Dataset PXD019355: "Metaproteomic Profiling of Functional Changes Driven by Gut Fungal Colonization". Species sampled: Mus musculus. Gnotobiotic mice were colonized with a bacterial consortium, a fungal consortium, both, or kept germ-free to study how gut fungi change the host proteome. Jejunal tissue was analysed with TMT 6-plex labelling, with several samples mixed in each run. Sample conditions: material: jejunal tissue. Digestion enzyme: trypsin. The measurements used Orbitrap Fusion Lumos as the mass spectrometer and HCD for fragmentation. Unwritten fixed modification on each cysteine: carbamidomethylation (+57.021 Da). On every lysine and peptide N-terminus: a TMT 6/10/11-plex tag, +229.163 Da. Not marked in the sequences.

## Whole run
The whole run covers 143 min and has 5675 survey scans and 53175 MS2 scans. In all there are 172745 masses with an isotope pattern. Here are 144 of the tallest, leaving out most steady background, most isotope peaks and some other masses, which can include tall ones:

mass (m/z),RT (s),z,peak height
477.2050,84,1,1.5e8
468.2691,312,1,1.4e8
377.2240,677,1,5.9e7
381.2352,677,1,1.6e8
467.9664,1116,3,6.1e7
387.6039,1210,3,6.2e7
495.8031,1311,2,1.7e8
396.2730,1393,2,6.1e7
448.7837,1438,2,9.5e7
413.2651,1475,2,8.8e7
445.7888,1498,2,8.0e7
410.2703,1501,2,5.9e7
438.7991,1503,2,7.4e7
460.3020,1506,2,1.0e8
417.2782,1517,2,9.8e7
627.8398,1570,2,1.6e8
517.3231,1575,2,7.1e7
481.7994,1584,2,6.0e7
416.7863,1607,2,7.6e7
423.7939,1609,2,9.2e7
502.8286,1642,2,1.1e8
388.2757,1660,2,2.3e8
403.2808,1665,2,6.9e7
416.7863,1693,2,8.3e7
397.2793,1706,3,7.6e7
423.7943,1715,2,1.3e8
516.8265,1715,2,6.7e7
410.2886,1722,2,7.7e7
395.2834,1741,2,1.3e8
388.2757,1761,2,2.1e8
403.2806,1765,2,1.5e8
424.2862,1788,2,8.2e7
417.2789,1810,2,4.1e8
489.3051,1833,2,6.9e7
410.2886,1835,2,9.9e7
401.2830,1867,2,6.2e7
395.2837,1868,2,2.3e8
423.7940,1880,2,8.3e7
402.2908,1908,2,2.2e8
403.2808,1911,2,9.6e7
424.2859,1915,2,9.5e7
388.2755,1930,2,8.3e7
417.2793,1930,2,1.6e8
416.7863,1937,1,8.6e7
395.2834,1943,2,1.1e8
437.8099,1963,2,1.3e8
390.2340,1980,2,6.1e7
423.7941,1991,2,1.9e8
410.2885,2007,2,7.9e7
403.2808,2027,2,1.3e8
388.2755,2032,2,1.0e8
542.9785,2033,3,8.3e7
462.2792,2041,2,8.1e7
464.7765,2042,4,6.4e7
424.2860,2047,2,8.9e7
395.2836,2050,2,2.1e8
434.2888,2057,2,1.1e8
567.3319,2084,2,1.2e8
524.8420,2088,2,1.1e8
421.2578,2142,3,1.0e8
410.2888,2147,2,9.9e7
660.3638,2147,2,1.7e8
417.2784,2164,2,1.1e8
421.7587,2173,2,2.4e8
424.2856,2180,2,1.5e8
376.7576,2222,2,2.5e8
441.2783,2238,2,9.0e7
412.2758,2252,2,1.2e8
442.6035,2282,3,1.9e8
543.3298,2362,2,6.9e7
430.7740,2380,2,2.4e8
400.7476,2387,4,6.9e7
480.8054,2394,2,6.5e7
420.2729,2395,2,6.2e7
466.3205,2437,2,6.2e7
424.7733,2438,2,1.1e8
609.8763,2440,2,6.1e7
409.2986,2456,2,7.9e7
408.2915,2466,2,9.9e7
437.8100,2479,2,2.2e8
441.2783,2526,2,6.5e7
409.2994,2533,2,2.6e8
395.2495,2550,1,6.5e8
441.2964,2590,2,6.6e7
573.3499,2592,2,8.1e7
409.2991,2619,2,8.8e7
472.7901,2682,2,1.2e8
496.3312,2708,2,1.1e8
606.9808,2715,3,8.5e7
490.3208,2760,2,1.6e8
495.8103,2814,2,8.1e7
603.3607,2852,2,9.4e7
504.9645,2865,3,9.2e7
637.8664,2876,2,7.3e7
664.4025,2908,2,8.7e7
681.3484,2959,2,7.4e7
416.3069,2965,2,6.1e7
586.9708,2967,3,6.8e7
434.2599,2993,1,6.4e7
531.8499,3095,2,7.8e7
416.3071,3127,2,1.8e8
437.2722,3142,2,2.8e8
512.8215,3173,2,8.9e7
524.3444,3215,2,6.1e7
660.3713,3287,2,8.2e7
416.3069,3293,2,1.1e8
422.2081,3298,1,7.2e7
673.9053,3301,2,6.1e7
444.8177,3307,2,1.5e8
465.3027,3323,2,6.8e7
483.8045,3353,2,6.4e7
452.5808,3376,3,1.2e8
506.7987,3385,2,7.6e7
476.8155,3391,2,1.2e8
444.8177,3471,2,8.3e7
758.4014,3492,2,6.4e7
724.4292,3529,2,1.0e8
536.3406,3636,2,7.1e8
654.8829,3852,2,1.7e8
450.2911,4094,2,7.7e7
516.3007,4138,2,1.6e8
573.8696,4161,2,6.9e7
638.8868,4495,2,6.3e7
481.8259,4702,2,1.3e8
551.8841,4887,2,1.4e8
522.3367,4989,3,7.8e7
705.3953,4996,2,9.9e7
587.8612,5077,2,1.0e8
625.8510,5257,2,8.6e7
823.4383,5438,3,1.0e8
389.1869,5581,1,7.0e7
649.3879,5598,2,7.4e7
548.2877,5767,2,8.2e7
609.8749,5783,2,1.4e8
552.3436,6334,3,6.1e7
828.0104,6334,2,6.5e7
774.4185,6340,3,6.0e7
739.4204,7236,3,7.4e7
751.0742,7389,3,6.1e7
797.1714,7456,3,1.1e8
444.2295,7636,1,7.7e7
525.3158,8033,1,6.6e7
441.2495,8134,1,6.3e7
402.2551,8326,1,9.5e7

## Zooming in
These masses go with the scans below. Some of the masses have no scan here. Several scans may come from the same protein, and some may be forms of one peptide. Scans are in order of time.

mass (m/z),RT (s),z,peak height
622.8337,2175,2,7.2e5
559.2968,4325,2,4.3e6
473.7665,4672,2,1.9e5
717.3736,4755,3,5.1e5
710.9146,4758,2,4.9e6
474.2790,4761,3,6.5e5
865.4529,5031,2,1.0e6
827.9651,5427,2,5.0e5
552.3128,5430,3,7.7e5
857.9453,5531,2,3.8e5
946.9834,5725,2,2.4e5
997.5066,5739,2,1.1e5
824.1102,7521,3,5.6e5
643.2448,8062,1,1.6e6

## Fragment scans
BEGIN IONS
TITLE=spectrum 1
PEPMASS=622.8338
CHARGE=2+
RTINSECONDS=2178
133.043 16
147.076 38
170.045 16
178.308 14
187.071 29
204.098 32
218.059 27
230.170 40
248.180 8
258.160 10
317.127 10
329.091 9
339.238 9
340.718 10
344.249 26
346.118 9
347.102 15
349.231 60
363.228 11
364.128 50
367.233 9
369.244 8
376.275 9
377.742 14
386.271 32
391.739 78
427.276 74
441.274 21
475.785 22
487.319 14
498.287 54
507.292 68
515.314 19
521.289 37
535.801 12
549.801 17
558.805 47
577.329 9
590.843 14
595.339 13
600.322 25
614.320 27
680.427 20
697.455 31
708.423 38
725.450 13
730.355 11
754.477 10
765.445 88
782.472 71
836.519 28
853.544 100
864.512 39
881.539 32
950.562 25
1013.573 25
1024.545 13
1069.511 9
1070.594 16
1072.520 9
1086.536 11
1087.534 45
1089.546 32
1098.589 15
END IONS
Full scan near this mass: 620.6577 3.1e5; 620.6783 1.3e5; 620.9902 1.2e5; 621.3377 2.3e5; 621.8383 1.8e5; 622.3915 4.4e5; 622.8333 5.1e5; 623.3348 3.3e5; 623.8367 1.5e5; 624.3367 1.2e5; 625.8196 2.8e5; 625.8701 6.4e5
Annotation:
y1 147.076
y2 204.098
y3 364.128
y7 730.355
b1 386.271
b2 515.314
b4 725.450
b4^2 363.228
b5 782.472
b5^2 391.739
b6 881.539
b6^2 441.274
b7^2 521.289
b8 1098.589
b8^2 549.801
y2-NH3 187.071
y3-H2O 346.118
y3-NH3 347.102
b2-NH3 498.287
b3-NH3 595.339
b4-NH3 708.423
b5-NH3 765.445
b6-NH3 864.512
b7-NH3 1024.545
a2 487.319
a4 697.455
a5 754.477
a6 853.544
a8 1070.594
precursor-NH3^2 614.320
CG internal 218.059
GVC internal 317.127
PIGV internal 367.233
imm(C(cam)) 133.043
whole tag 230.170
First choice: REPIGVCGQ (99%)
From: Aldehyde dehydrogenase 1A1 (Aldh1a1, P24549) (or a close relative)

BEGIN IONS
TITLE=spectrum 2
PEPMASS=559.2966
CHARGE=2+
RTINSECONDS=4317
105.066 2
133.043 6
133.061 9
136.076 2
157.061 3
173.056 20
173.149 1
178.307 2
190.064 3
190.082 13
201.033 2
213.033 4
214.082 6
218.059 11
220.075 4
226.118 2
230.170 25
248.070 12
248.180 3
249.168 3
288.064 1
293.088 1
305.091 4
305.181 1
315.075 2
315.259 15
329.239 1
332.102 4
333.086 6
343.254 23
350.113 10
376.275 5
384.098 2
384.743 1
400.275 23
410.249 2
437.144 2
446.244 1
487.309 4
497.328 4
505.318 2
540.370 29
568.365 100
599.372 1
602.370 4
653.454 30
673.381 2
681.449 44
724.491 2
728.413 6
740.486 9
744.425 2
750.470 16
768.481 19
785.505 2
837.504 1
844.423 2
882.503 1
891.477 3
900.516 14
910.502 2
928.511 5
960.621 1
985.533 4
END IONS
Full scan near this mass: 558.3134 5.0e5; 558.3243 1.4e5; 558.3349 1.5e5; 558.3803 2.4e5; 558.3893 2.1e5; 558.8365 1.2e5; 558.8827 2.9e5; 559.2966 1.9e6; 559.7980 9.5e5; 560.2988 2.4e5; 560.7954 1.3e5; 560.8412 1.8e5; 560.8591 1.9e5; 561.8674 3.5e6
Annotation:
y1 133.061
y2 190.082
y3 350.113
y4 437.144
b1 343.254
b2 400.275
b3 497.328
b4 568.365
b5 681.449
b6 768.481
b7 928.511
b8 985.533
y2-NH3 173.056
y3-H2O 332.102
y3-NH3 333.086
b6-H2O 750.470
b7-H2O 910.502
a1 315.259
a4 540.370
a5 653.454
a6 740.486
a7 900.516
CG-CO internal 190.064
CG internal 218.059
SC-CO internal 220.075
GPA internal 226.118
SC internal 248.070
SCG internal 305.091
imm(C(cam)) 133.043
whole tag 230.170
First choice: IGPALSCGN (50%); LGPALSCGN (50%)
Leucine and isoleucine cannot be told apart here.
From: Aldehyde dehydrogenase 1A1 (Aldh1a1, P24549) (or a close relative)

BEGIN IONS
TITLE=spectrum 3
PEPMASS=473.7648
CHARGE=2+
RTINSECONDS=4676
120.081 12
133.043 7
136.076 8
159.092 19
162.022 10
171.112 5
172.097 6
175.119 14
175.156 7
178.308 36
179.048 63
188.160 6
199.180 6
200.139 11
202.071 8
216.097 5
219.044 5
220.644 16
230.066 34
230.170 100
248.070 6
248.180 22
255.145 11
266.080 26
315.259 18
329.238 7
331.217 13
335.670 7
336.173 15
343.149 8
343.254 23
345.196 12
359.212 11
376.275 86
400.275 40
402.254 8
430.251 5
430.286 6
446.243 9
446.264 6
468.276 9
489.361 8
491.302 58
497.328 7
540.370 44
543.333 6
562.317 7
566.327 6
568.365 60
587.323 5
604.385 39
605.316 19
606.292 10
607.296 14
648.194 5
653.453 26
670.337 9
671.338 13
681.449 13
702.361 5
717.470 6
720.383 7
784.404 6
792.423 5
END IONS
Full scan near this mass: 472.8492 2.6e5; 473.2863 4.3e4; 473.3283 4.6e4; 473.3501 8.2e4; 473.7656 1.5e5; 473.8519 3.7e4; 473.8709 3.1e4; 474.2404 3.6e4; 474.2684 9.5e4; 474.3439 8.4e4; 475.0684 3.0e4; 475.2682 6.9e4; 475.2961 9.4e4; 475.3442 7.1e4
Annotation:
y1 179.048
y2 266.080
b1 343.254
b2 400.275
b3 497.328
b4 568.365
b5 681.449
y2-H2O 248.070
a1 315.259
a4 540.370
a5 653.453
imm(C(cam)) 133.043
whole tag 230.170
First choice: IGPALSC (50%); LGPALSC (50%)
Leucine and isoleucine cannot be told apart here.
From: Aldehyde dehydrogenase 1A1 (Aldh1a1, P24549) (or a close relative)

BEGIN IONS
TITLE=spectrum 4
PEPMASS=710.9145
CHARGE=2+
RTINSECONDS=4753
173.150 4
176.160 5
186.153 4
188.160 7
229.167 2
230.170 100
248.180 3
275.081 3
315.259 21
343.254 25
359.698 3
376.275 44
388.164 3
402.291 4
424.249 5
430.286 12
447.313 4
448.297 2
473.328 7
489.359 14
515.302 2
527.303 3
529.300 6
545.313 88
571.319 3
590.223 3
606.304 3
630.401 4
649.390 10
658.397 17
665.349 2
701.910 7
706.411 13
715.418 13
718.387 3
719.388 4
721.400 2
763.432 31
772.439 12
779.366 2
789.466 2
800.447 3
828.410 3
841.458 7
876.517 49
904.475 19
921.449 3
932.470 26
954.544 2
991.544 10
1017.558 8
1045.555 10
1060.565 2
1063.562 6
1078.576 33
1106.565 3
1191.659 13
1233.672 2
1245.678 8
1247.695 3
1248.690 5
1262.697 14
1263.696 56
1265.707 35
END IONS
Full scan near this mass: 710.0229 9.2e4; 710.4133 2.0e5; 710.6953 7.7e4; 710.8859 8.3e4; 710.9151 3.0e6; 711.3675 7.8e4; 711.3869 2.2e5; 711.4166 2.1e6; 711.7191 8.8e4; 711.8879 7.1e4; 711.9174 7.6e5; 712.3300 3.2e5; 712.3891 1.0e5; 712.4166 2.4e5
Annotation:
y1 376.275
y2 489.359
y3 649.390
y4 706.411
y5 763.432
y6 876.517
y7 991.544
y8 1078.576
b1 343.254
b2 430.286
b3 545.313
b4 658.397
b5 715.418
b6 772.439
b7 932.470
b8 1045.555
y8-H2O 1060.565
b3-H2O 527.303
a1 315.259
a2 402.291
a4 630.401
a7 904.475
a8 1017.558
precursor-H2O^2 701.910
GGC internal 275.081
LGGC internal 388.164
whole tag 230.170
First choice: LSDLGGCIK (99%)
From: Aldehyde dehydrogenase 1A1 (Aldh1a1, P24549)

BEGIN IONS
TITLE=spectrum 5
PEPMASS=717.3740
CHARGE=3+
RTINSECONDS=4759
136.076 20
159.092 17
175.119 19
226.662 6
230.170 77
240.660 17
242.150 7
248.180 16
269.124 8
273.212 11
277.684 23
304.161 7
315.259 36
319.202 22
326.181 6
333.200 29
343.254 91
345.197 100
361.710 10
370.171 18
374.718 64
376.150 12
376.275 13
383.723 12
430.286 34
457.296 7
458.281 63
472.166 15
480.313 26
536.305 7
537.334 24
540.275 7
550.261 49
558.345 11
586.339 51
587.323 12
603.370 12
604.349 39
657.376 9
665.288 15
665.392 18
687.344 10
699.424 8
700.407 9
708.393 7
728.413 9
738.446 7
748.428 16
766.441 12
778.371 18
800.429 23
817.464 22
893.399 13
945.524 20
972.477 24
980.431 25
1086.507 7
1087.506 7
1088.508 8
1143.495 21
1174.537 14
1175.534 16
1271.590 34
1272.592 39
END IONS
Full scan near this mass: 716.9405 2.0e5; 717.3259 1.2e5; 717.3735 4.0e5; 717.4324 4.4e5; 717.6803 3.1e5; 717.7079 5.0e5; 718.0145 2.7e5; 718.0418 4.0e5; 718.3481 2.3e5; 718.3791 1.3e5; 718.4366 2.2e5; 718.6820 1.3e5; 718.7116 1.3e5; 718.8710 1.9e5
Annotation:
y1 175.119
y4 540.275
y5 687.344
y6 800.429
y8 972.477
y9 1087.506
y10 1174.537
y11 1271.590
b1 343.254
b2 480.313
b2^2 240.660
b3 537.334
b4 665.392
b4^2 333.200
b5 766.441
b5^2 383.723
b5-H2O 748.428
b5-H2O^2 374.718
a1 315.259
a5 738.446
PSDGD internal 472.166
imm(Y) 136.076
whole tag 230.170
y9 iso1 1088.508
y10 iso1 1175.534
y11 iso1 1272.592
First choice: IHGQTIPSDGDIFTYTR (99%)
From: Aldehyde dehydrogenase 1A1 (Aldh1a1, P24549)

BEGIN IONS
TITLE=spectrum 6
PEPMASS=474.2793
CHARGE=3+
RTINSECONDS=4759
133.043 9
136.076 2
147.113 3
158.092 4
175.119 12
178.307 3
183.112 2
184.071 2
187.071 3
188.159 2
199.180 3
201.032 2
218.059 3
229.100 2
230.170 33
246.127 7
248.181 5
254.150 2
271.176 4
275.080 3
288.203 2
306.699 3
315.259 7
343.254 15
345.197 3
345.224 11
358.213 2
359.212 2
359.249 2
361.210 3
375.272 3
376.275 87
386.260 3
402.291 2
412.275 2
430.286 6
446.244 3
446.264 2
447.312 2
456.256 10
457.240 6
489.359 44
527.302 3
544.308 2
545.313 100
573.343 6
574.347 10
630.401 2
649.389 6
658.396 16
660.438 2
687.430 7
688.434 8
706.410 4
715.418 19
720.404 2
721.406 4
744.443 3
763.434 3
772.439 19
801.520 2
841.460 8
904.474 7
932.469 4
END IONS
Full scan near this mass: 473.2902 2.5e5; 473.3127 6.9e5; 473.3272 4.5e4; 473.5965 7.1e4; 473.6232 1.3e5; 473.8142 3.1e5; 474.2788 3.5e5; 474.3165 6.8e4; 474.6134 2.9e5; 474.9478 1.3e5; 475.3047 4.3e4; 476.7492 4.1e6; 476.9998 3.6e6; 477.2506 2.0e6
Same neutral mass as scan 4, in a different charge state and at about the same time. Recurring here: that scan's b5, b6, b7, y1, y2, y3, y4 and y5.
Annotation:
y1 376.275
y2 489.359
y3 649.389
y4 706.410
y5 763.434
b1 343.254
b2 430.286
b3 545.313
b4 658.396
b5 715.418
b6 772.439
b7 932.469
y1-NH3 359.249
y4-NH3^2 345.197
b2-H2O 412.275
b3-H2O 527.302
a1 315.259
a2 402.291
a4 630.401
a6 744.443
a7 904.474
GC internal 218.059
GGC internal 275.080
imm(C(cam)) 133.043
whole tag 230.170
First choice: LSDLGGCIK (99%)
From: Aldehyde dehydrogenase 1A1 (Aldh1a1, P24549)

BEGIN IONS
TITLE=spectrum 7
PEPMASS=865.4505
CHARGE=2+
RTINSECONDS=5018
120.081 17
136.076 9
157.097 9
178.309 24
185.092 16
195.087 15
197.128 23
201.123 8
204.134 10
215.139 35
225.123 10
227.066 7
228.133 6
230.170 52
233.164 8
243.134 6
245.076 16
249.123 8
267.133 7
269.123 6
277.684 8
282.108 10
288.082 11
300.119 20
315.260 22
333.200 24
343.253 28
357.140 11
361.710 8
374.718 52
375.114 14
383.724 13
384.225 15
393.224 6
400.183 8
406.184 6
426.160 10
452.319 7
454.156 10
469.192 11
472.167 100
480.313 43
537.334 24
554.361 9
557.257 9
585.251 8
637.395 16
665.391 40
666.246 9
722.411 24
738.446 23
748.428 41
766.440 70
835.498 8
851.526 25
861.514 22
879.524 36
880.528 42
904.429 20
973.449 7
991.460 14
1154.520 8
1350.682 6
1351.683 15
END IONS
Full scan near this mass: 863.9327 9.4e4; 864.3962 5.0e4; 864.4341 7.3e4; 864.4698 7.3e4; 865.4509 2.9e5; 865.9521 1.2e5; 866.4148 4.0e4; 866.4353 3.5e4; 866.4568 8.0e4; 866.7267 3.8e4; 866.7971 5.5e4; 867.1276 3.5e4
Against scan 5, this peptide measures about 420.21 Da lighter. Shared peaks include scan 5's b1, b2, b3, b4 and b5. Shifted by that mass: that scan's y5 to 267.133 (y2 here).
Annotation:
y2 267.133
b1 343.253
b2 480.313
b3 537.334
b4 665.391
b5 766.440
b6 879.524
b11 1350.682
y2-H2O 249.123
b5-H2O 748.428
b6-H2O 861.514
a1 315.260
a2 452.319
a4 637.395
a5 738.446
a6 851.526
PSD-H2O internal 282.108
DGD internal 288.082
PSD internal 300.119
PSDG internal 357.140
SDGD internal 375.114
PSDGD internal 472.167
PSDGDI internal 585.251
imm(F) 120.081
whole tag 230.170
First choice: IHGQTIPSDGDIFT (99%)
From: Aldehyde dehydrogenase 1A1 (Aldh1a1, P24549)

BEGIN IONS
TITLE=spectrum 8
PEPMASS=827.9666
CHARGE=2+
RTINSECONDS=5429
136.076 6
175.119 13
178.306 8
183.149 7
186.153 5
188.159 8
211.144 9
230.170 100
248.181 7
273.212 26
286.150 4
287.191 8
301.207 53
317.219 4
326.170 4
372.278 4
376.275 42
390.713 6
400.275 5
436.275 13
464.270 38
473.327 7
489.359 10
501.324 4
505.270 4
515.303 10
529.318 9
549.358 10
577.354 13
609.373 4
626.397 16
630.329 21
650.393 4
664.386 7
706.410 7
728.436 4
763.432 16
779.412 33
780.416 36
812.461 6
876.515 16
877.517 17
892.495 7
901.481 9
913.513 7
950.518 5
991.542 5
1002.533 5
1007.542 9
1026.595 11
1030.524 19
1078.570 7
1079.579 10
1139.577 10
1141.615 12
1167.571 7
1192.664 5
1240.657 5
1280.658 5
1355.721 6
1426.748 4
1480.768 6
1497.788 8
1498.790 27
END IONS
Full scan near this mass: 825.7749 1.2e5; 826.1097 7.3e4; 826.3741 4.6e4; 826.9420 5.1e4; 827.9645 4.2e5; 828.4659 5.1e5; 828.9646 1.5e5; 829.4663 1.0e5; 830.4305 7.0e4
Compared with scan 6, the neutral mass is about 234.10 Da heavier. Recurring here: that scan's y1, y2, y4 and y5. Shifted by that mass: that scan's b1 to 577.354 (b3 here), b2 to 664.386 (b4 here), b3 to 779.412 (b5 here), b4 to 892.495 (b6 here).
Annotation:
y1 376.275
y2 489.359
y4 706.410
y5 763.432
y6 876.515
y7 991.542
y8 1078.570
b1 301.207
b2 464.270
b3 577.354
b4 664.386
b5 779.412
b6 892.495
a1 273.212
a2 436.275
a3 549.358
imm(Y) 136.076
whole tag 230.170
y6 iso1 877.517
First choice: AYLSDLGGCIK (99%)
From: Aldehyde dehydrogenase 1A1 (Aldh1a1, P24549)

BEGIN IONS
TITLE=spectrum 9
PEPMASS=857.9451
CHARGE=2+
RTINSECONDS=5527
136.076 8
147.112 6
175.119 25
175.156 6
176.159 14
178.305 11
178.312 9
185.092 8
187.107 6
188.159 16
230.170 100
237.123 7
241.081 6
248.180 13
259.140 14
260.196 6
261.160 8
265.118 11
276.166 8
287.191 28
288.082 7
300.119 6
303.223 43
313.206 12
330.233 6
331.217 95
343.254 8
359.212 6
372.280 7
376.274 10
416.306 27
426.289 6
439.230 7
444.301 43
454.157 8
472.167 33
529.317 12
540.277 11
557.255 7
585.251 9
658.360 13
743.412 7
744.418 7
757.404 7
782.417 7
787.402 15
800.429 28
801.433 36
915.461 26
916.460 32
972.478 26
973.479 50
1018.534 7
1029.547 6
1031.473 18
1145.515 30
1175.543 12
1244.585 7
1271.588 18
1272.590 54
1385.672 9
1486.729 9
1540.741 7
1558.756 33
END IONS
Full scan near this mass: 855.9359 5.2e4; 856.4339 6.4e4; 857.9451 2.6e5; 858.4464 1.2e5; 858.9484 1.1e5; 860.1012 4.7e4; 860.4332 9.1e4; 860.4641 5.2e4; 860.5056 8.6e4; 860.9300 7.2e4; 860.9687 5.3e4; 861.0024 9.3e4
Compared with scan 5, this peptide measures about 435.22 Da lighter. Recurring here: that scan's y1, y4, y8 and y11. Moved by the same mass: scan 5's b5 to 331.217 (b1 here).
Annotation:
y1 175.119
y2 276.166
y3 439.230
y4 540.277
y8 972.478
y11 1271.588
b1 331.217
b2 444.301
b5 743.412
b6 800.429
b7 915.461
y2-NH3 259.140
b2-H2O 426.289
b6-H2O 782.417
a1 303.223
a2 416.306
DGD internal 288.082
PSD internal 300.119
PSDGD internal 472.167
PSDGDI internal 585.251
imm(Y) 136.076
whole tag 230.170
First choice: TIPSDGDIFTYTR (99%)
From: Aldehyde dehydrogenase 1A1 (Aldh1a1, P24549)

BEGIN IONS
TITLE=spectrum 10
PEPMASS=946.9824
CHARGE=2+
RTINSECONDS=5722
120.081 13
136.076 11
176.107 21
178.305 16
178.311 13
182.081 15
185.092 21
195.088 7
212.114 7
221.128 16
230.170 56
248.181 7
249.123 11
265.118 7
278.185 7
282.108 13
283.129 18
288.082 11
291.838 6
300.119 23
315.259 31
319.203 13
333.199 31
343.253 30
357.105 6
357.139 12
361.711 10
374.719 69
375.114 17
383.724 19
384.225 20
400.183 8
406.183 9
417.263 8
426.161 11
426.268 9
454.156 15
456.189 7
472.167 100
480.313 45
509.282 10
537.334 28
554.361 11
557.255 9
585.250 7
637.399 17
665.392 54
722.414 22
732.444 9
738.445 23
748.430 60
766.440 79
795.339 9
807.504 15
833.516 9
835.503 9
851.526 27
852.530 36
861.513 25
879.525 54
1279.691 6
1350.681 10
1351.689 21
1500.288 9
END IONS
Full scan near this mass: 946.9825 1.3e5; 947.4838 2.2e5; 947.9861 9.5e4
Against scan 7, the neutral mass is about 163.06 Da heavier. Shared peaks include that scan's b1, b2, b3, b4, b5, b6 and b11.
Annotation:
y1 182.081
y2 283.129
b1 343.253
b2 480.313
b3 537.334
b4 665.392
b5 766.440
b6 879.525
b11 1350.681
y2-H2O 265.118
b5-H2O 748.430
b6-H2O 861.513
a1 315.259
a4 637.399
a5 738.445
a6 851.526
PSD-H2O internal 282.108
DGD internal 288.082
PSD internal 300.119
PSDG internal 357.139
SDGD internal 375.114
PSDGD internal 472.167
PSDGDI internal 585.250
imm(F) 120.081
imm(Y) 136.076
whole tag 230.170
First choice: IHGQTIPSDGDIFTY (99%)
From: Aldehyde dehydrogenase 1A1 (Aldh1a1, P24549)

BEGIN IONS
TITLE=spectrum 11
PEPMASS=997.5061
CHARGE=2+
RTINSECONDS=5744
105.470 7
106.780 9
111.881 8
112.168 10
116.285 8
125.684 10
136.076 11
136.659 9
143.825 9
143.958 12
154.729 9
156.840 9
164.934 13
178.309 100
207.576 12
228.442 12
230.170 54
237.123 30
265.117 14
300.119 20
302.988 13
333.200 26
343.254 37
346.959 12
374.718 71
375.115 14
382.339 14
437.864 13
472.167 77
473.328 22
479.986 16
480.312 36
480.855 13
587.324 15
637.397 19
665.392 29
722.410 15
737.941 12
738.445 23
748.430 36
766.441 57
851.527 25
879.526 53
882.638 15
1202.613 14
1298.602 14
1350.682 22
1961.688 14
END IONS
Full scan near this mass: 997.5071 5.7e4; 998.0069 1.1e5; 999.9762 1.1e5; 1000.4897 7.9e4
Against scan 10, this peptide measures about 101.05 Da heavier. Shared peaks include scan 10's b1, b2, b4, b5, b6 and b11.
Annotation:
b1 343.254
b2 480.312
b4 665.392
b5 766.441
b6 879.526
b11 1350.682
y2-H2O 265.117
b5-H2O 748.430
a4 637.397
a5 738.445
a6 851.527
PSD internal 300.119
SDGD internal 375.115
PSDGD internal 472.167
imm(Y) 136.076
whole tag 230.170
First choice: IHGQTIPSDGDIFTYT (90%)
From: Aldehyde dehydrogenase 1A1 (Aldh1a1, P24549)

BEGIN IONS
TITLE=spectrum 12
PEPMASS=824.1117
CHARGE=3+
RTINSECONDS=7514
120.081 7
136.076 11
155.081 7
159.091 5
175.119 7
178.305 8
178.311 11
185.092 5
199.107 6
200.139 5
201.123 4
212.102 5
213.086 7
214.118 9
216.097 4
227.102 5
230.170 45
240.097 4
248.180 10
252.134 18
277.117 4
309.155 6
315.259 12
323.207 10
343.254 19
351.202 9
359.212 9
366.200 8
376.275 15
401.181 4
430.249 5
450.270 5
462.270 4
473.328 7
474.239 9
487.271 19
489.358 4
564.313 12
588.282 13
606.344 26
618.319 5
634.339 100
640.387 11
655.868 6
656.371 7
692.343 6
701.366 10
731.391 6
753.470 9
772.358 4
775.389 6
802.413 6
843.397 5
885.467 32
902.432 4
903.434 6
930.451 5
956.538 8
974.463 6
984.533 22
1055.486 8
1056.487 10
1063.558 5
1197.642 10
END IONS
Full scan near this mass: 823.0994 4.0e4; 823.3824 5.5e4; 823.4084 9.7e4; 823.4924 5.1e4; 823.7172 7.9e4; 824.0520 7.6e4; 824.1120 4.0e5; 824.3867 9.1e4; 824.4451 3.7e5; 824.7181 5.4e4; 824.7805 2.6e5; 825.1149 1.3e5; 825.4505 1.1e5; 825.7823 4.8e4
Annotation:
b1 359.212
b2 430.249
b3 487.271
b4 634.339
b5 731.391
b7 885.467
b8 984.533
b10 1197.642
y2-H2O 201.123
a4 606.344
a8 956.538
PPG internal 252.134
PPGV internal 351.202
PPGVV internal 450.270
PPGVVN internal 564.313
imm(F) 120.081
imm(Y) 136.076
whole tag 230.170
First choice: EAGFPPGVVNIVPGYGPTAGAAIS (90%)
From: Aldehyde dehydrogenase 1A1 (Aldh1a1, P24549)

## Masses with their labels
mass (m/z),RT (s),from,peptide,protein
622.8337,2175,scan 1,REPIGVCGQ,Aldh1a1 (or a close relative)
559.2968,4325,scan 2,IGPALSCGN (I or L uncertain),Aldh1a1 (or a close relative)
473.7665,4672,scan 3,IGPALSC (I or L uncertain),Aldh1a1 (or a close relative)
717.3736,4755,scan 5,IHGQTIPSDGDIFTYTR,Aldh1a1
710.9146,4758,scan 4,LSDLGGCIK,Aldh1a1
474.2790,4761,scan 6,LSDLGGCIK,Aldh1a1
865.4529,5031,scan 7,IHGQTIPSDGDIFT,Aldh1a1
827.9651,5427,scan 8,AYLSDLGGCIK,Aldh1a1
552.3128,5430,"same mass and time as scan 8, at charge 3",AYLSDLGGCIK,Aldh1a1
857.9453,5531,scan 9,TIPSDGDIFTYTR,Aldh1a1
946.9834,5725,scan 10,IHGQTIPSDGDIFTY,Aldh1a1
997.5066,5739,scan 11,IHGQTIPSDGDIFTYT,Aldh1a1
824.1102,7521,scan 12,EAGFPPGVVNIVPGYGPTAGAAIS,Aldh1a1
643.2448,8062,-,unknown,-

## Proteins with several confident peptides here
- Scans 1, 2, 3, 4, 5, 6, 7, 8, 9, 10, 11 and 12: 11 peptides of Aldehyde dehydrogenase 1A1 (Aldh1a1, P24549). These scans cover residues 118-128, 140-165, 180-188 and 211-234 of its 501 residues. 3 of the peptides could also come from a close relative.